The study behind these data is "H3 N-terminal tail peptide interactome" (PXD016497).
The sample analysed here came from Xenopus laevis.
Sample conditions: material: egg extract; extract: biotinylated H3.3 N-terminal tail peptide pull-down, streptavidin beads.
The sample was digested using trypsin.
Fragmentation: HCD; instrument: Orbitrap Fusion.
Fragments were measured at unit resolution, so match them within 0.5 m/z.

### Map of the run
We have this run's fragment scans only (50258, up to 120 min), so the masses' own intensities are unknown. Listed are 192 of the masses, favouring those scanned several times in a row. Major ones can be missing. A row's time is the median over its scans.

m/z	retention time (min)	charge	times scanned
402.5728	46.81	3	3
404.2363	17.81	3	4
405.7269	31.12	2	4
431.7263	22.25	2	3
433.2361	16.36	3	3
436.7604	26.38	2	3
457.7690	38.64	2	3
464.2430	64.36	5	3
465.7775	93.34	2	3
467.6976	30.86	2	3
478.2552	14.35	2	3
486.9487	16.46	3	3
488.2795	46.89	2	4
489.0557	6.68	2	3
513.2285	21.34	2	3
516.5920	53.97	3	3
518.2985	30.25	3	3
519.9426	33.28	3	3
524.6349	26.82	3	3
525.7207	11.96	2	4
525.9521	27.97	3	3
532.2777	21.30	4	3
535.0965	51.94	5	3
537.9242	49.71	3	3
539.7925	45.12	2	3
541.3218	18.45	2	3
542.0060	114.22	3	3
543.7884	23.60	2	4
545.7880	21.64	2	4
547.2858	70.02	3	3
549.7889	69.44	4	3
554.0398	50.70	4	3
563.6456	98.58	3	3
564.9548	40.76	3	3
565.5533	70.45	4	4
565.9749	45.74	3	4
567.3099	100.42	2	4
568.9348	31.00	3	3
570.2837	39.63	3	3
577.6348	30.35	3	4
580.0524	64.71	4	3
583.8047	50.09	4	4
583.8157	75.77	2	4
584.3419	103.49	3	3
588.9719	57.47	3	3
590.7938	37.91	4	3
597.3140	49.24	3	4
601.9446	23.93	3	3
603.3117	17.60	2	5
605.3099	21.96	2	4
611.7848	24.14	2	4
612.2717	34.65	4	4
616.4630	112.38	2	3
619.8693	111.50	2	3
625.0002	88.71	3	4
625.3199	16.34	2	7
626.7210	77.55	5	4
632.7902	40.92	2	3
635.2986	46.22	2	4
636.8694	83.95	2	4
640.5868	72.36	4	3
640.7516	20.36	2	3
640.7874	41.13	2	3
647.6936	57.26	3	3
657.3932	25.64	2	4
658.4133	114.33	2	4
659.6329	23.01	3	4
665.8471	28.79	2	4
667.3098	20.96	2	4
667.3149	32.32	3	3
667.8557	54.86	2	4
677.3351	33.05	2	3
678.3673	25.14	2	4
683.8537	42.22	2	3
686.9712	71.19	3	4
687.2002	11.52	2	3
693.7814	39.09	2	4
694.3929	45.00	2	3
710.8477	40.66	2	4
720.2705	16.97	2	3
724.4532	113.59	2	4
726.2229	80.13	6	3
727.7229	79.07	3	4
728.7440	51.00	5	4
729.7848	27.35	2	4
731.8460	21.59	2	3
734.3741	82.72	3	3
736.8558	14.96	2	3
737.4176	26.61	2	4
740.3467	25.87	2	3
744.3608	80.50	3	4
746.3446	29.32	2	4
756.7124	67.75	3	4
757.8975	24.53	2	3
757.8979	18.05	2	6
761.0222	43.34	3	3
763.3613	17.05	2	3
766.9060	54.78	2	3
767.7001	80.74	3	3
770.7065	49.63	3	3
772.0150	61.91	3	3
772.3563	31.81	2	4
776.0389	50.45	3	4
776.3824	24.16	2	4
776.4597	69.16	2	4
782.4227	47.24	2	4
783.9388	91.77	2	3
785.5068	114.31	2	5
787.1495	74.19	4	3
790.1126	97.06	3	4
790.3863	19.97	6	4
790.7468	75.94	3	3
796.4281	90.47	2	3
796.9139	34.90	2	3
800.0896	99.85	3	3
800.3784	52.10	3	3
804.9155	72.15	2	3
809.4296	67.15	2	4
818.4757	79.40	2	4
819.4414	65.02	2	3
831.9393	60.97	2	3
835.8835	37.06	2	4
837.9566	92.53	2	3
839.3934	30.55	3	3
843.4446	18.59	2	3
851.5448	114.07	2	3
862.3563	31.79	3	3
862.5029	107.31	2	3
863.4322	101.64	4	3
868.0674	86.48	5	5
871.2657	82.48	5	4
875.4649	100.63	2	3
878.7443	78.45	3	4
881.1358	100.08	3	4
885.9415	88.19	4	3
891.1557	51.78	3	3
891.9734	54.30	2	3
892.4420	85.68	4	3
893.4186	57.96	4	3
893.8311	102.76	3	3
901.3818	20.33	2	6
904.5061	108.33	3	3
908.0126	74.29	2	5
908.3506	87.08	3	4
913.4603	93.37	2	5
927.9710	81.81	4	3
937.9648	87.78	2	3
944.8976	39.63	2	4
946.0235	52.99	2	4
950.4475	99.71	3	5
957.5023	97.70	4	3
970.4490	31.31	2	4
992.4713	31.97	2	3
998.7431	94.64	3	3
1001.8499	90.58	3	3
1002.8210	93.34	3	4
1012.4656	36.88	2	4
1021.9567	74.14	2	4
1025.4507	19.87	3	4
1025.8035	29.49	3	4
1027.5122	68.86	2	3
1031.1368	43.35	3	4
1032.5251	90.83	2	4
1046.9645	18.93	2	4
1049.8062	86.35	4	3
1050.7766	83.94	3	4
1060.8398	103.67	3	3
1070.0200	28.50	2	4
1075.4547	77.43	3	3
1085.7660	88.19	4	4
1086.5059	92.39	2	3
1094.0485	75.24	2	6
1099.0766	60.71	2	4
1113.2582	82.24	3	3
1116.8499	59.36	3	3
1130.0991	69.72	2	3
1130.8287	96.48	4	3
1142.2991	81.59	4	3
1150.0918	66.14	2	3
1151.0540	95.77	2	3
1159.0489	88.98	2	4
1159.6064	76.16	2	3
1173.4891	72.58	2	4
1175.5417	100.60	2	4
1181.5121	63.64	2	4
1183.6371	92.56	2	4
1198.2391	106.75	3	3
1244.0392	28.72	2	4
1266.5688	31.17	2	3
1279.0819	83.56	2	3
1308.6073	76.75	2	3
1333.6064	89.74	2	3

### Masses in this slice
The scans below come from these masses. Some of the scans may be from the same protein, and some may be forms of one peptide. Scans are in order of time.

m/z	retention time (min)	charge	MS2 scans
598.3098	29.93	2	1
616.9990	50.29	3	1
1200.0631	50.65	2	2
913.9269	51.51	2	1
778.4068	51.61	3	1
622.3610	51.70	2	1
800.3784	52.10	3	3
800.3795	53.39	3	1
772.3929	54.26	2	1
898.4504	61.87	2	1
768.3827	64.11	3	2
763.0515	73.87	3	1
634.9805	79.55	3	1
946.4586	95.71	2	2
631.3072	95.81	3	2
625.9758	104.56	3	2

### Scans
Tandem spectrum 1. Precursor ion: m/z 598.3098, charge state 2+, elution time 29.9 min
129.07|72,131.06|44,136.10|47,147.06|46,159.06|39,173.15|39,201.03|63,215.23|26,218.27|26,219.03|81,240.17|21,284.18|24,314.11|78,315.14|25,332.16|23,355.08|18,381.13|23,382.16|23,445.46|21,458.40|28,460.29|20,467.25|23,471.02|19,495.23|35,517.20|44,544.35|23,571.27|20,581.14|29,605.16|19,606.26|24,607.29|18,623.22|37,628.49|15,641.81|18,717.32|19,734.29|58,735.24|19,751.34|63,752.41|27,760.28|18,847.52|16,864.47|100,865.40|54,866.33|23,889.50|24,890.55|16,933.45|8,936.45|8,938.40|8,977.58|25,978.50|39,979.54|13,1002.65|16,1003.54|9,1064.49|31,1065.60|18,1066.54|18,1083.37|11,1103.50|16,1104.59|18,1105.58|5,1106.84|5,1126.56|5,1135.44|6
Fragment matches: 147.06 -> y1 +K, 218.27 -> y2 +A, 381.13 -> y3 +Y, 495.23 -> y4 +N, 623.22 -> y5 +Q, 751.34 -> y6 +Q, 864.47 -> y7 +I, 977.58 -> y8 +I, 1064.49 -> y9 +S, 219.03 -> b2 +MS, 332.16 -> b3 +I, 978.50 -> b8, 129.07 -> y1-H2O, 606.26 -> y5-NH3, 201.03 -> b2-H2O, 314.11 -> b3-H2O, 136.10 -> immonium Y, 752.41 -> y6 iso1, 865.40 -> y7 iso1, 979.54 -> b8 iso1, 1065.60 -> y9 iso1
Peptide: MSIIQQNYAK (0.99)
From: V-type proton ATPase subunit G (atp6v1g1.L, A0A8J1LJB7)

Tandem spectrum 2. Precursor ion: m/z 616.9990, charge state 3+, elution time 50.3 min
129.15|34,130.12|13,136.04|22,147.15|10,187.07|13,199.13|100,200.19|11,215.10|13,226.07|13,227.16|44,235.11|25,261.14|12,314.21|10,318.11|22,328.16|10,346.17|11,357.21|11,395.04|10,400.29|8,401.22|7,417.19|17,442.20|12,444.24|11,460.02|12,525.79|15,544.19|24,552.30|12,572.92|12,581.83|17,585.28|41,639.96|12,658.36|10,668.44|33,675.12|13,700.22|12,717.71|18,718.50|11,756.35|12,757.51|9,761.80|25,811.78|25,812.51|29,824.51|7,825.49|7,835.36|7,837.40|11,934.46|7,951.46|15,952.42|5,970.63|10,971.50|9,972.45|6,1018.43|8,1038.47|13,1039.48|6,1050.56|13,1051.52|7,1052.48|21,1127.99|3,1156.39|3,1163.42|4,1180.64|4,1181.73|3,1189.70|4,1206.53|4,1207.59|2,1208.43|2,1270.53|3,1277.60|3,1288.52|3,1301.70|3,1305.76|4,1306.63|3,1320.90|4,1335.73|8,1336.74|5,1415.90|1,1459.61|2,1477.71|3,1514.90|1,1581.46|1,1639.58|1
Fragment matches: 147.15 -> y1 +K, 261.14 -> y2 +N, 318.11 -> y3 +G, 417.19 -> y4 +V, 585.28 -> y6 +PA, 700.22 -> y7 +D, 837.40 -> y8 +H, 951.46 -> y9 +N, 1050.56 -> y10 +V, 525.79 -> y10^2+, 639.96 -> y12^2+ +DI, 1335.73 -> y13 +G, 668.44 -> y13^2+, 717.71 -> y14^2+ +V, 761.80 -> y15^2+ +S, 811.78 -> y16^2+ +T, 227.16 -> b2 +LI, 328.16 -> b3 +T, 129.15 -> y1-H2O, 934.46 -> y9-NH3, 199.13 -> a2, 658.36 -> a7, 400.29 -> b8^2+ or y4-NH3, 952.42 -> y9 iso1, 1051.52 -> y10 iso1, 1336.74 -> y13 iso1
Peptide: LITSVGDIVNHDPAVGNK (0.99)
From: Alpha-1,4 glucan phosphorylase (XELAEV_18041207mg, A0A974H5A8)

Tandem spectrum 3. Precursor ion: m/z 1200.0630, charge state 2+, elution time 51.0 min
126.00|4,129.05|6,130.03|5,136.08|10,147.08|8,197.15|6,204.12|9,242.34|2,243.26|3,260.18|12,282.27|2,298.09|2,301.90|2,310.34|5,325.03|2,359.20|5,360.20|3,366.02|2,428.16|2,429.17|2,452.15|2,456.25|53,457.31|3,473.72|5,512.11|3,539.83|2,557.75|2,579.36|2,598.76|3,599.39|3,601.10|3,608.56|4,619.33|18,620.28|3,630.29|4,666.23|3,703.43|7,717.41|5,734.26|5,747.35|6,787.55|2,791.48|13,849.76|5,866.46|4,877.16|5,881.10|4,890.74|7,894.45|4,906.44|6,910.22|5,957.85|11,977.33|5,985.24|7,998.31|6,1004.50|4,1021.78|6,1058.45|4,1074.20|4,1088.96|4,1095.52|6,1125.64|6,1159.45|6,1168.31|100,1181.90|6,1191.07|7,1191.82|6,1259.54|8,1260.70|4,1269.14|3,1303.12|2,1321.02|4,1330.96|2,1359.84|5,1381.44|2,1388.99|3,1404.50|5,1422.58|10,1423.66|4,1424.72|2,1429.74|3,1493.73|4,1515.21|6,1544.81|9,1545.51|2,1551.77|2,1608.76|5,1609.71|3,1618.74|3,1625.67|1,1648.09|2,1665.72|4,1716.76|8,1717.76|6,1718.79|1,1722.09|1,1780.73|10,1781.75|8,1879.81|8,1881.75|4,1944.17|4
Fragment matches: 147.08 -> y1 +K, 260.18 -> y2 +I, 359.20 -> y3 +V, 619.33 -> y5 +YP, 734.26 -> y6 +D, 791.48 -> y7 +G, 906.44 -> y8 +D, 894.45 -> b7, 1259.54 -> b10 +TTY, 1422.58 -> b11 +Y, 1493.73 -> b12 +A, 1608.76 -> b13 +D, 1665.72 -> b14 +G, 1780.73 -> b15 +D, 129.05 -> y1-H2O, 717.41 -> y6-NH3, 866.46 -> a7, 456.25 -> y4 or b4, 1191.07 -> parent-H2O^2+, 136.08 -> immonium Y, 620.28 -> y5 iso1, 1260.70 -> b10 iso1, 1423.66 -> b11 iso1, 1609.71 -> b13 iso1, 1781.75 -> b15 iso1
Peptide: IARDM(ox)QYTTYYADGDYPVIK (0.99)
From: Zona pellucida sperm-binding protein 4 (gp37, Q9IB72)

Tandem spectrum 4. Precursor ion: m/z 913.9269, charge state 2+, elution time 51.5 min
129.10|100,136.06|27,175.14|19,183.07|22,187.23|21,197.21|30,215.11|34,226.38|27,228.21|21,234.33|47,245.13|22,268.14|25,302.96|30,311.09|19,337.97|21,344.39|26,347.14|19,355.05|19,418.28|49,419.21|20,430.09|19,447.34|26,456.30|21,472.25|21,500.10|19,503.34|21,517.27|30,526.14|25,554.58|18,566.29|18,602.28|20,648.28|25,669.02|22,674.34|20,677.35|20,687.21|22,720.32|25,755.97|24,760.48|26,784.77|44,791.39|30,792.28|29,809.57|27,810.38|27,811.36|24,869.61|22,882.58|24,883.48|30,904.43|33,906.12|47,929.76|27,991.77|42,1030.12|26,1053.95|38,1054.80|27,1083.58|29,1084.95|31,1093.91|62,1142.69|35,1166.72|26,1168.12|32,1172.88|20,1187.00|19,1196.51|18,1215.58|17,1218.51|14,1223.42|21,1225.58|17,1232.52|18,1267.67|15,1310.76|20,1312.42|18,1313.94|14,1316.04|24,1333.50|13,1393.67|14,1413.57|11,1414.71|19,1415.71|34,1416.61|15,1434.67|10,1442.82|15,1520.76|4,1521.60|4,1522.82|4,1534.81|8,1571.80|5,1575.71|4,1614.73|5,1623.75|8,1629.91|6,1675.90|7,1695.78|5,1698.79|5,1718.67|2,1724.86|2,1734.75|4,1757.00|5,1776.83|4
Fragment matches: 234.33 -> y2 +SK, 347.14 -> y3 +I, 418.28 -> y4 +A, 648.28 -> y6 +MV, 447.34 -> y8^2+ +NM, 1310.76 -> y12, 1413.57 -> y13 +C, 215.11 -> b2 +LT, 129.10 -> y1-H2O, 1695.78 -> y16-H2O, 197.21 -> b2-H2O, 268.14 -> b3-H2O, 1575.71 -> b15-H2O, 187.23 -> a2, 677.35 -> a7, 517.27 -> b5 or y5, 904.43 -> parent-H2O^2+
Peptide: LTAQCSTDNNMMVAISK (0.99)
From: a variant or close relative of Zona pellucida sperm-binding protein 4 (gp37, Q9IB72)

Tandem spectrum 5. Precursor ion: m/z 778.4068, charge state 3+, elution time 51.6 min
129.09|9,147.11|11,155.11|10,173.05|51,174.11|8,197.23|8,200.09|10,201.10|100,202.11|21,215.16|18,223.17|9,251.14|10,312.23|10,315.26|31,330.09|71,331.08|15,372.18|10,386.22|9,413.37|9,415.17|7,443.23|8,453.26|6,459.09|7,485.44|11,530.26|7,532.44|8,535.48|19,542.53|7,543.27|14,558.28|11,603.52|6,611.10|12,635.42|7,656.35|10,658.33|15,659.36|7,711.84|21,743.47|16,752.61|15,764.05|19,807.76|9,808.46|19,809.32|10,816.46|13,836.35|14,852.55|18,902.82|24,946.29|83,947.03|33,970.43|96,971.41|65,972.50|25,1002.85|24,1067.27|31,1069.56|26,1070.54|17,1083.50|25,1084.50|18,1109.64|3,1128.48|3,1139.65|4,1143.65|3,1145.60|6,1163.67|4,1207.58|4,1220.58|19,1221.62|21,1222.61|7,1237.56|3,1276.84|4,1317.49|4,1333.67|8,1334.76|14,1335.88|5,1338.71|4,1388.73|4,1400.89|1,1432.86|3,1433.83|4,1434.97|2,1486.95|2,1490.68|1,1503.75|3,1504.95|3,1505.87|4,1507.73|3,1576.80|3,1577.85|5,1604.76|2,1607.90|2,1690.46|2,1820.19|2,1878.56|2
Fragment matches: 147.11 -> y1 +K, 315.26 -> y3 +PA, 386.22 -> y4 +A, 251.14 -> y5^2+ +N, 658.33 -> y7 +SA, 970.43 -> y11, 1083.50 -> y12 +L, 542.53 -> y12^2+, 1220.58 -> y13 +H, 611.10 -> y13^2+, 1333.67 -> y14 +I, 1432.86 -> y15 +V, 1503.75 -> y16 +A, 752.61 -> y16^2+, 902.82 -> y19^2+ +TAQ, 946.29 -> y20^2+ +S, 1002.85 -> y21^2+ +I, 1067.27 -> y22^2+ +E, 711.84 -> y22^3+, 201.10 -> b2 +AE, 330.09 -> b3 +E, 443.23 -> b4 +I, 530.26 -> b5 +S, 1604.76 -> b16, 129.09 -> y1-H2O, 200.09 -> y2-H2O, 743.47 -> y16-H2O^2+, 173.05 -> a2, 415.17 -> a4, 816.46 -> y9 or y17^2+, 659.36 -> y7 iso1, 971.41 -> y11 iso1, 1084.50 -> y12 iso1, 1433.83 -> y15 iso1, 1504.95 -> y16 iso1
Peptide: AEEISTAQAVIHLPGSASANAPAK (0.99)
From: Ubiquitin carboxyl-terminal hydrolase 10-A (usp10-a, Q2NL57)

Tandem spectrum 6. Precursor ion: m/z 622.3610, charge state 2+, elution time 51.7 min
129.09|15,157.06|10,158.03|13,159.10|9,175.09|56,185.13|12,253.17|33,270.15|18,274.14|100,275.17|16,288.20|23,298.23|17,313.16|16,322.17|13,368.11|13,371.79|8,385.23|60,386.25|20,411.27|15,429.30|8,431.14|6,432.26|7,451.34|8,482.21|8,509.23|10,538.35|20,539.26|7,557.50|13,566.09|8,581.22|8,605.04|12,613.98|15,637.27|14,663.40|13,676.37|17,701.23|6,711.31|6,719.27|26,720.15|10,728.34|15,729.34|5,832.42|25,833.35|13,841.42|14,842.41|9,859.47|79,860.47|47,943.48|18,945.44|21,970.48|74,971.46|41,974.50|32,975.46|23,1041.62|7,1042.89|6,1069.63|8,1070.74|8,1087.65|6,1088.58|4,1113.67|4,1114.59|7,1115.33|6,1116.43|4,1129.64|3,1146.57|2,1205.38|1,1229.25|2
Fragment matches: 175.09 -> y1 +R, 274.14 -> y2 +V, 663.40 -> y5 +FLE, 859.47 -> y7 +PV, 974.50 -> y8 +D, 270.15 -> b2 +LR, 385.23 -> b3 +D, 482.21 -> b4 +P, 581.22 -> b5 +V, 728.34 -> b6 +F, 841.42 -> b7 +L, 970.48 -> b8 +E, 1069.63 -> b9 +V, 157.06 -> y1-H2O, 158.03 -> y1-NH3, 1113.67 -> y9-NH3, 253.17 -> b2-NH3, 368.11 -> b3-NH3, 711.31 -> b6-NH3, 1041.62 -> a9, 386.25 -> b3 iso1, 729.34 -> b6 iso1, 860.47 -> y7 iso1, 971.46 -> b8 iso1, 975.46 -> y8 iso1
Peptide: LRDPVFLEVR (0.99)
From: a variant or close relative of Zona pellucida sperm-binding protein 4 (gp37, Q9IB72)

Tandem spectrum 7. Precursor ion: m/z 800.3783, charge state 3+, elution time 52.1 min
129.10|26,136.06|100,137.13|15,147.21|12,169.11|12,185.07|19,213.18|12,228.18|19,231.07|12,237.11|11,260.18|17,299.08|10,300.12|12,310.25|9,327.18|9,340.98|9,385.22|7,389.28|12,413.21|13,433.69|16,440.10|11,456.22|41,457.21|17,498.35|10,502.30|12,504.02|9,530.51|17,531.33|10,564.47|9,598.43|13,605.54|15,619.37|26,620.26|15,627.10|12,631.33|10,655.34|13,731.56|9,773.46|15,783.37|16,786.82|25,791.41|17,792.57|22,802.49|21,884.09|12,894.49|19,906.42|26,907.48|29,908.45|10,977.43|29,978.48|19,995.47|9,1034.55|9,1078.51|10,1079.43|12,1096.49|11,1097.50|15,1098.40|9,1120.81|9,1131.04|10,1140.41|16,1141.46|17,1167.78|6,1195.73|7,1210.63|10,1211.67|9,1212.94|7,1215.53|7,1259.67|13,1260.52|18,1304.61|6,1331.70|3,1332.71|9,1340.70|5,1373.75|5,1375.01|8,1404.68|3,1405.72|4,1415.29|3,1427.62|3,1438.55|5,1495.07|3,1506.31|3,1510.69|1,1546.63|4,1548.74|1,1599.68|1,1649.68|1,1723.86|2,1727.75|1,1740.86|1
The same neutral mass as scan 3, in a different charge state. The peaks in common include that scan's b7, b10, y1, y2, y5, y7 and y8.
Fragment matches: 147.21 -> y1 +K, 260.18 -> y2 +I, 619.37 -> y5 +YPV, 310.25 -> y5^2+, 791.41 -> y7 +GD, 906.42 -> y8 +D, 977.43 -> y9 +A, 1140.41 -> y10 +Y, 1404.68 -> y12 +TY, 185.07 -> b2 +IA, 894.49 -> b7, 995.47 -> b8 +T, 498.35 -> b8^2+, 1096.49 -> b9 +T, 1259.67 -> b10 +Y, 129.10 -> y1-H2O, 773.46 -> y7-H2O, 1078.51 -> b9-H2O, 1079.43 -> b9-NH3, 1405.72 -> b11-NH3, 456.22 -> b4 or y4, 136.06 -> immonium Y, 978.48 -> y9 iso1
Peptide: IARDM(ox)QYTTYYADGDYPVIK (0.99)
From: Zona pellucida sperm-binding protein 4 (gp37, Q9IB72)

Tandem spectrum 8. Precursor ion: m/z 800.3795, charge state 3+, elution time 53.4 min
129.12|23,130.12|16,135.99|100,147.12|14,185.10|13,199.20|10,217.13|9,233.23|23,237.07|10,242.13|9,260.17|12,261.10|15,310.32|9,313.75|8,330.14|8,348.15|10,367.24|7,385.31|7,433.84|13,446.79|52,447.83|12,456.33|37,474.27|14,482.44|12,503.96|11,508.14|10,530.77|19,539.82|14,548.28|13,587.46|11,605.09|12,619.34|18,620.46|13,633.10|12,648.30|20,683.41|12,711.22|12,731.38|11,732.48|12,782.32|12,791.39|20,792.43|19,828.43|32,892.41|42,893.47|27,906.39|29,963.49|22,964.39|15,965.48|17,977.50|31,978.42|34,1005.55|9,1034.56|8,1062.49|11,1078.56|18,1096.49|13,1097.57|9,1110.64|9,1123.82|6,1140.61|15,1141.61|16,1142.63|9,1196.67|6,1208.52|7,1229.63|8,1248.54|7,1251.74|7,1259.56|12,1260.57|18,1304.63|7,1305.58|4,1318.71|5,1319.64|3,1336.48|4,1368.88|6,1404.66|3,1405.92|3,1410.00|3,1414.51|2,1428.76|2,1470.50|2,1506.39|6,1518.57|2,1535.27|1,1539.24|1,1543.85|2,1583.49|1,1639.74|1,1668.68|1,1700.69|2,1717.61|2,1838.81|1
Same precursor as scan 7. The peaks in common include that scan's y1, y2, y5, y5^2+, y7, y8, y9 and y10.
Fragment matches: 147.12 -> y1 +K, 260.17 -> y2 +I, 456.33 -> y4 +PV, 619.34 -> y5 +Y, 310.32 -> y5^2+, 791.39 -> y7 +GD, 906.39 -> y8 +D, 977.50 -> y9 +A, 1140.61 -> y10 +Y, 185.10 -> b2 +IA, 731.38 -> b6, 1096.49 -> b9 +YTT, 1259.56 -> b10 +Y, 129.12 -> y1-H2O, 242.13 -> y2-H2O, 978.42 -> b8-NH3, 1078.56 -> b9-H2O, 963.49 -> b16-H2O^2+ or y16-H2O^2+, 135.99 -> immonium Y, 1097.57 -> b9 iso1
Peptide: IARDM(ox)QYTTYYADGDYPVIK (0.99)
From: Zona pellucida sperm-binding protein 4 (gp37, Q9IB72)

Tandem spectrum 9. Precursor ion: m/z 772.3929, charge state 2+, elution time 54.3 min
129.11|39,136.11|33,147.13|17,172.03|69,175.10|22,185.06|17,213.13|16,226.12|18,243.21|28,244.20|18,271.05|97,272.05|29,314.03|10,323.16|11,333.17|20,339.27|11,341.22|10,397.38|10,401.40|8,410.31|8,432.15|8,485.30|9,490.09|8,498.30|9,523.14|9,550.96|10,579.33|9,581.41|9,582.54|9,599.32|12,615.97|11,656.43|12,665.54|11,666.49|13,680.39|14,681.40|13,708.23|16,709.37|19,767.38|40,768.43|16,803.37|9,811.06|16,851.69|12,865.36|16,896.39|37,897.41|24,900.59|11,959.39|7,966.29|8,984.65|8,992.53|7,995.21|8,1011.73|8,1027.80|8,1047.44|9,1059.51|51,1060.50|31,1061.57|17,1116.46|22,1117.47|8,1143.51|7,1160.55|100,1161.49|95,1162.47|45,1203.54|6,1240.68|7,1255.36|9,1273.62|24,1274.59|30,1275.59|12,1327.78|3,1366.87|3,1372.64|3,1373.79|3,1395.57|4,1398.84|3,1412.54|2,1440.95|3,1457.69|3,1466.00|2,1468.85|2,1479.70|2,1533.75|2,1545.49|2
Fragment matches: 175.10 -> y1 +R, 333.17 -> y3 +SA, 432.15 -> y4 +V, 579.33 -> y5 +F, 680.39 -> y6 +T, 767.38 -> y7 +S, 896.39 -> y8 +E, 1059.51 -> y9 +Y, 1160.55 -> y10 +T, 1273.62 -> y11 +I, 1372.64 -> y12 +V, 172.03 -> b2 +GN, 271.05 -> b3 +V, 485.30 -> b5 +IT, 1143.51 -> y10-NH3, 1468.85 -> y13-H2O, 243.21 -> a3, 136.11 -> immonium Y, 768.43 -> y7 iso1, 897.41 -> y8 iso1, 1060.50 -> y9 iso1
Peptide: GNVITYESTFVSAR (0.99)
From: a variant or close relative of Zona pellucida sperm-binding protein 4 (gp37, Q9IB72)

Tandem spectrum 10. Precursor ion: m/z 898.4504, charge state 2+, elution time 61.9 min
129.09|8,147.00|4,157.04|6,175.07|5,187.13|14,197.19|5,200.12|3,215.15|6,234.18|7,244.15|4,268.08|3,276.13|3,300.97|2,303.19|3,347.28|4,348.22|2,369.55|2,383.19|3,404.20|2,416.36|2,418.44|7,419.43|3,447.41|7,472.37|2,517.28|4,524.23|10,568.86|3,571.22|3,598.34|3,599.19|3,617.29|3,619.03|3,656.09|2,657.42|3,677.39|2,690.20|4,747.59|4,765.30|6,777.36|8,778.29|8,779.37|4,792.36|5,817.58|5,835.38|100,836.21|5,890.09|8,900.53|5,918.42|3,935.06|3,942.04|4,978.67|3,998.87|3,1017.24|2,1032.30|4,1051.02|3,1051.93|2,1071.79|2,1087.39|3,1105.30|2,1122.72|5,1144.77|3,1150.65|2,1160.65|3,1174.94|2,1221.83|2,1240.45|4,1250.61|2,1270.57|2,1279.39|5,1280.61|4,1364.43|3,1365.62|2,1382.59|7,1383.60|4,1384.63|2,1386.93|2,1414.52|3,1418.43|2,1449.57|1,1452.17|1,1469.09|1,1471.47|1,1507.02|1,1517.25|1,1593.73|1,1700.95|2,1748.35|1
Fragment matches: 147.00 -> y1 +K, 234.18 -> y2 +S, 347.28 -> y3 +I, 418.44 -> y4 +A, 1382.59 -> y13, 215.15 -> b2 +LT, 1449.57 -> b14, 129.09 -> y1-H2O, 1160.65 -> y11-H2O, 197.19 -> b2-H2O, 268.08 -> b3-H2O, 187.13 -> a2, 1383.60 -> y13 iso1
Peptide: LTAQCTTDSNMLVAISK (0.99)
From: Zona pellucida sperm-binding protein 4 (gp37, Q9IB72)

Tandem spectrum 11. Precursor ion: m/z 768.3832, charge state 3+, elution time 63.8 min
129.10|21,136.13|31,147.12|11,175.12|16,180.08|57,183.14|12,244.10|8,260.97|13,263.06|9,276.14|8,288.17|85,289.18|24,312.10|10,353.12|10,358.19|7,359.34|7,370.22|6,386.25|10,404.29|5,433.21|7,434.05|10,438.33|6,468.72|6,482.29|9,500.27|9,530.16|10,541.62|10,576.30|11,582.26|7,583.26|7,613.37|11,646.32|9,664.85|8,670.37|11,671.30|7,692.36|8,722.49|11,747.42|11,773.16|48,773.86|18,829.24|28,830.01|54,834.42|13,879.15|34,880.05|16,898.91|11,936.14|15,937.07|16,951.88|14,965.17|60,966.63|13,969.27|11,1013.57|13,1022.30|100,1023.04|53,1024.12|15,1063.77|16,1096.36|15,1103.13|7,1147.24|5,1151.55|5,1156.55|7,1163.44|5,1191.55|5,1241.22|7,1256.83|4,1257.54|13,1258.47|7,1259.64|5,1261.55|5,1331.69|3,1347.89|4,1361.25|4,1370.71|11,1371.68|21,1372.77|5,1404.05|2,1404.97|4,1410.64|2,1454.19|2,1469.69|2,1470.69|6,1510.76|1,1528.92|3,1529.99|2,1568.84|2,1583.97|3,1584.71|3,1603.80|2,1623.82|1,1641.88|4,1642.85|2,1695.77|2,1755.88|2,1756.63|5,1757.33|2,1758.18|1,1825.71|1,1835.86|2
Fragment matches: 175.12 -> y1 +R, 288.17 -> y2 +I, 359.34 -> y6^2+, 1151.55 -> y10, 576.30 -> y10^2+, 722.49 -> y12^2+ +YE, 773.16 -> y13^2+ +T, 879.15 -> y15^2+ +VI, 936.14 -> y16^2+ +N, 1022.30 -> y18^2+ +DG, 260.97 -> b2 +LM(ox), 433.21 -> b4 +DG, 646.32 -> b6 +NV, 386.25 -> y3-NH3, 613.37 -> y5-NH3, 358.19 -> b3-H2O, 530.16 -> b5-NH3, 1469.69 -> b13-H2O, 1470.69 -> b13-NH3, 1568.84 -> b14-H2O, 482.29 -> y8^2+ or y12^3+, 136.13 -> immonium Y
Peptide: LM(ox)DGNVITYESTFVSARDIR (0.99)
From: a variant or close relative of Zona pellucida sperm-binding protein 4 (gp37, Q9IB72)

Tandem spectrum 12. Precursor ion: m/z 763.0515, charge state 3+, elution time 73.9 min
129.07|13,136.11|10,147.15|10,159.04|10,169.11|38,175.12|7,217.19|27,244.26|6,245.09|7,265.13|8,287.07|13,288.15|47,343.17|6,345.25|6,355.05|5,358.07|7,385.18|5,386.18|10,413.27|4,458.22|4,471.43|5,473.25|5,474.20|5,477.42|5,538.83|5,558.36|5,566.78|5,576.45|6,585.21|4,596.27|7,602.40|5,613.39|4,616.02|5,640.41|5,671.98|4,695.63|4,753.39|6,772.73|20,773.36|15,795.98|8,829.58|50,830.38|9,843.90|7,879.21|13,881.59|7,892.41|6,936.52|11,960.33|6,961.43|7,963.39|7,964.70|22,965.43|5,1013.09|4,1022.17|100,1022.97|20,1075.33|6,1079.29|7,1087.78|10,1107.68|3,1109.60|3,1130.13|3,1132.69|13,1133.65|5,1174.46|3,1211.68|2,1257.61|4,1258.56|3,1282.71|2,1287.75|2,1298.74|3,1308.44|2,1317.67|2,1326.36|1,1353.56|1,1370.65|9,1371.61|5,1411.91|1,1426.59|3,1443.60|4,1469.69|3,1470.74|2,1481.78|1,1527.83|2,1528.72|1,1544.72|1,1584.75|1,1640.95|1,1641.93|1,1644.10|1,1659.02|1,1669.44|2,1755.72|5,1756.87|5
Compared with scan 11, the neutral mass is about 16.00 Da lighter. Recurring here: that scan's y1, y2, y10^2+, y13^2+, y15^2+ and y18^2+. Moved by the same mass: scan 11's b2 to 245.09.
Fragment matches: 175.12 -> y1 +R, 288.15 -> y2 +I, 963.39 -> y8, 576.45 -> y10^2+ +ST, 1443.60 -> y12 +YE, 1544.72 -> y13 +T, 772.73 -> y13^2+, 879.21 -> y15^2+ +VI, 964.70 -> y17^2+ +GN, 1022.17 -> y18^2+ +D, 1087.78 -> y19^2+ +M, 245.09 -> b2 +LM, 385.18 -> y3-H2O, 386.18 -> y3-NH3, 217.19 -> a2, 829.58 -> y14^2+ or b15^2+, 136.11 -> immonium Y
Peptide: LMDGNVITYESTFVSARDIR (0.99)
From: a variant or close relative of Zona pellucida sperm-binding protein 4 (gp37, Q9IB72)

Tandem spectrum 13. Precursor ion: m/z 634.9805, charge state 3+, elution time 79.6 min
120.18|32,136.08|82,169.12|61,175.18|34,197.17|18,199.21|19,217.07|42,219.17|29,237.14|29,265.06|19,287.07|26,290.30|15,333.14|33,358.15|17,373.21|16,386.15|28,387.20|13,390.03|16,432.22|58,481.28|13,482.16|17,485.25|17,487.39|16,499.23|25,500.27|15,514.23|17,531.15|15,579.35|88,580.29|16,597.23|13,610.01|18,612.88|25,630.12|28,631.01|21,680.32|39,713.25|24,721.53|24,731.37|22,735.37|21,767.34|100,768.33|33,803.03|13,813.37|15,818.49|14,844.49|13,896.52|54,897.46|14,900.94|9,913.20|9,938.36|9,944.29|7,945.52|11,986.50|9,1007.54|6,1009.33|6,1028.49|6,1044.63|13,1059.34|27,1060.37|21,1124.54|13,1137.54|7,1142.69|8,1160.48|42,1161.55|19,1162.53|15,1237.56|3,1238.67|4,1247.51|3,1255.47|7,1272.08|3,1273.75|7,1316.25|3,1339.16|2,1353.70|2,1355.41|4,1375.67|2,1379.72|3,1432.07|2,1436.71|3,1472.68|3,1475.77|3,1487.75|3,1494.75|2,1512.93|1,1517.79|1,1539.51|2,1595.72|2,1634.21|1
Compared with scan 9, this peptide measures about 359.15 Da heavier. The peaks in common include scan 9's y4, y5, y6, y7, y8, y9, y10 and y11. Moved by the same mass: scan 9's b2 to 531.15 (b5 here), b3 to 630.12 (b6 here), b5 to 844.49 (b8 here).
Fragment matches: 175.18 -> y1 +R, 333.14 -> y3 +SA, 432.22 -> y4 +V, 579.35 -> y5 +F, 290.30 -> y5^2+, 680.32 -> y6 +T, 767.34 -> y7 +S, 896.52 -> y8 +E, 1059.34 -> y9 +Y, 1160.48 -> y10 +T, 1273.75 -> y11 +I, 531.15 -> b5, 630.12 -> b6 +V, 844.49 -> b8 +IT, 1007.54 -> b9 +Y, 514.23 -> b5-NH3, 217.07 -> a2, 120.18 -> immonium F, 136.08 -> immonium Y, 580.29 -> y5 iso1, 768.33 -> y7 iso1, 897.46 -> y8 iso1, 1060.37 -> y9 iso1, 1161.55 -> y10 iso1
Peptide: LMDGNVITYESTFVSAR (0.99)
From: a variant or close relative of Zona pellucida sperm-binding protein 4 (gp37, Q9IB72)

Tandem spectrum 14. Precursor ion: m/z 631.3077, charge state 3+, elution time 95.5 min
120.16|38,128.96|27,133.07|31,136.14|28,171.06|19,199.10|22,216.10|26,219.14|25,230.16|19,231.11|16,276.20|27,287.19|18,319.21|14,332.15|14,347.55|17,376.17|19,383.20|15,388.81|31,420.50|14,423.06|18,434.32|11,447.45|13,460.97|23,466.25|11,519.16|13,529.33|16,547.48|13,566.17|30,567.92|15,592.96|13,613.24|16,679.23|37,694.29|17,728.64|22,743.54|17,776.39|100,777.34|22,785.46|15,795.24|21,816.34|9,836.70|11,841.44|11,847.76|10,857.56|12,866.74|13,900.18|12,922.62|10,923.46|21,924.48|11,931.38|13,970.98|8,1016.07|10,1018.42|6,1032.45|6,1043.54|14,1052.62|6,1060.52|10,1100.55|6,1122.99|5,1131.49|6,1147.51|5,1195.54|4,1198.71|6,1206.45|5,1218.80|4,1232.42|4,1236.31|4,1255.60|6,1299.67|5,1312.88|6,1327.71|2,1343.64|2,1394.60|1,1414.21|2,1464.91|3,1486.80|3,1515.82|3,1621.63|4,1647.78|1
Fragment matches: 319.21 -> y3 +ATK, 376.17 -> y4 +G, 566.17 -> y6 +SC, 679.23 -> y7 +L, 776.39 -> y8 +P, 388.81 -> y8^2+, 923.46 -> y9 +F, 1198.71 -> y11 +FQ, 216.10 -> b2 +TN, 287.19 -> b3 +A, 434.32 -> b4 +F, 694.29 -> b6 +IM(ox), 841.44 -> b7 +F, 230.16 -> y2-H2O, 199.10 -> b2-NH3, 529.33 -> b5-H2O, 1195.54 -> b10-H2O, 120.16 -> immonium F, 777.34 -> y8 iso1, 924.48 -> y9 iso1
Peptide: TNAFIM(ox)FQFPLSCGATK (0.99)
From: Zona pellucida sperm-binding protein 4 (gp37, Q9IB72)

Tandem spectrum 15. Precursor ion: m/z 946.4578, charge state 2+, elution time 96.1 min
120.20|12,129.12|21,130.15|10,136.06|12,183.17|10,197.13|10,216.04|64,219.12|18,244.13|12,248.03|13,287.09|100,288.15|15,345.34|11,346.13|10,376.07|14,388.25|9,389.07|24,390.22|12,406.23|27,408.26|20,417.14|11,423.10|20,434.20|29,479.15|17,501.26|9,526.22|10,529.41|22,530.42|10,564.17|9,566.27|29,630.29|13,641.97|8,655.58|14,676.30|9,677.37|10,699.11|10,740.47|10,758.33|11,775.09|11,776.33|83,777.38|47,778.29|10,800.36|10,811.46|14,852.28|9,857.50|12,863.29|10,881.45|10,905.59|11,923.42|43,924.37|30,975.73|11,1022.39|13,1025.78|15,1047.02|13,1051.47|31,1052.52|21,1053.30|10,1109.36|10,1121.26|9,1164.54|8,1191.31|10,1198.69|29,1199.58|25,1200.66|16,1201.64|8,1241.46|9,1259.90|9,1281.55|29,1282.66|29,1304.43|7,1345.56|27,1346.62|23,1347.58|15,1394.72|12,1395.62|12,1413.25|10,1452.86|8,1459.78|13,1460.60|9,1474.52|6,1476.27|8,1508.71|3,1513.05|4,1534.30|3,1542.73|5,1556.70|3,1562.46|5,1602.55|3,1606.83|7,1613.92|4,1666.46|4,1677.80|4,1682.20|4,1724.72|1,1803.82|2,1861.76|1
The same neutral mass as scan 14, at another charge. The peaks in common include that scan's b2, b3, b4, y4, y6, y8, y9 and y11.
Fragment matches: 248.03 -> y2 +TK, 376.07 -> y4 +GA, 479.15 -> y5 +C, 566.27 -> y6 +S, 776.33 -> y8 +PL, 923.42 -> y9 +F, 1051.47 -> y10 +Q, 526.22 -> y10^2+, 1198.69 -> y11 +F, 1345.56 -> y12 +M(ox), 216.04 -> b2 +TN, 287.09 -> b3 +A, 434.20 -> b4 +F, 129.12 -> y1-H2O, 758.33 -> y8-H2O, 417.14 -> b4-NH3, 676.30 -> b6-H2O, 1395.62 -> b12-H2O, 1556.70 -> b14-NH3, 406.23 -> a4, 777.38 -> y8 iso1, 924.37 -> y9 iso1, 1052.52 -> y10 iso1, 1199.58 -> y11 iso1, 1346.62 -> y12 iso1
Peptide: TNAFIM(ox)FQFPLSCGATK (0.99)
From: Zona pellucida sperm-binding protein 4 (gp37, Q9IB72)

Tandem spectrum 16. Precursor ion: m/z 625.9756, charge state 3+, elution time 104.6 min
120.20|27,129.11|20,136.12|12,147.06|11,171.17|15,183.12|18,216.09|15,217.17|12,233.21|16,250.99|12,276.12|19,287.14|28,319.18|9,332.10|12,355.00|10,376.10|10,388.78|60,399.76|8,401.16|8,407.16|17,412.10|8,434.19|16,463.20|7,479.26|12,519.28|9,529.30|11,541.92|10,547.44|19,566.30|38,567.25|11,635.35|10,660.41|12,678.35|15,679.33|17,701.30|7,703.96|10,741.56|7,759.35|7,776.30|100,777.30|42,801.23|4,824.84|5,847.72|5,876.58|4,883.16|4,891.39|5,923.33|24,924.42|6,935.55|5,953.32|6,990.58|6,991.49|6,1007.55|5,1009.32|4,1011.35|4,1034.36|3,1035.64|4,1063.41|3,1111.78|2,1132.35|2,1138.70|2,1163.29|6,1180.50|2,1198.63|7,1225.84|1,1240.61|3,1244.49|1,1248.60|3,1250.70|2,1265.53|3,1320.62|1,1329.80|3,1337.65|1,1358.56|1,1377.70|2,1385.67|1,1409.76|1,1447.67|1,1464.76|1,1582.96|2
Compared with scan 15, the neutral mass is about 16.00 Da lighter. The peaks in common include that scan's b3, b4, y4, y5, y6, y8, y9 and y11. Moved by the same mass: scan 15's y12 to 1329.80.
Fragment matches: 147.06 -> y1 +K, 319.18 -> y3 +AT, 376.10 -> y4 +G, 479.26 -> y5 +C, 566.30 -> y6 +S, 679.33 -> y7 +L, 776.30 -> y8 +P, 388.78 -> y8^2+, 923.33 -> y9 +F, 1198.63 -> y11 +FQ, 1329.80 -> y12 +M, 216.09 -> b2 +TN, 287.14 -> b3 +A, 434.19 -> b4 +F, 678.35 -> b6 +IM, 953.32 -> b8 +FQ, 129.11 -> y1-H2O, 759.35 -> y8-NH3, 529.30 -> b5-H2O, 660.41 -> b6-H2O, 541.92 -> b9-H2O^2+, 519.28 -> a5, 120.20 -> immonium F, 567.25 -> y6 iso1, 777.30 -> y8 iso1, 924.42 -> y9 iso1
Peptide: TNAFIMFQFPLSCGATK (0.99)
From: Zona pellucida sperm-binding protein 4 (gp37, Q9IB72)

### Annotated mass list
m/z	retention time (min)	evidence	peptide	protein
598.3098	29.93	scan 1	MSIIQQNYAK	atp6v1g1.L
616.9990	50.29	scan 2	LITSVGDIVNHDPAVGNK	Alpha-1,4 glucan phosphorylase (A0A974H5A8)
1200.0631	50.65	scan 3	IARDM(ox)QYTTYYADGDYPVIK	gp37
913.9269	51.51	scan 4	LTAQCSTDNNMMVAISK	a variant or close relative of gp37
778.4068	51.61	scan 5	AEEISTAQAVIHLPGSASANAPAK	usp10-a
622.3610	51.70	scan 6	LRDPVFLEVR	a variant or close relative of gp37
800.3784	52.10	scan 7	IARDM(ox)QYTTYYADGDYPVIK	gp37
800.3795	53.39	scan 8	IARDM(ox)QYTTYYADGDYPVIK	gp37
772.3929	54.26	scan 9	GNVITYESTFVSAR	a variant or close relative of gp37
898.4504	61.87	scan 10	LTAQCTTDSNMLVAISK	gp37
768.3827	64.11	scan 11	LM(ox)DGNVITYESTFVSARDIR	a variant or close relative of gp37
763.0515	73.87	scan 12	LMDGNVITYESTFVSARDIR	a variant or close relative of gp37
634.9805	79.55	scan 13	LMDGNVITYESTFVSAR	a variant or close relative of gp37
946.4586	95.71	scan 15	TNAFIM(ox)FQFPLSCGATK	gp37
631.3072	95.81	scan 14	TNAFIM(ox)FQFPLSCGATK	gp37
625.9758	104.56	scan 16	TNAFIMFQFPLSCGATK	gp37

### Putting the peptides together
- Scans 3, 4, 6, 7, 8, 9, 10, 11, 12, 13, 14, 15 and 16: 8 peptides of Zona pellucida sperm-binding protein 4 (gp37, Q9IB72) or of its close relatives.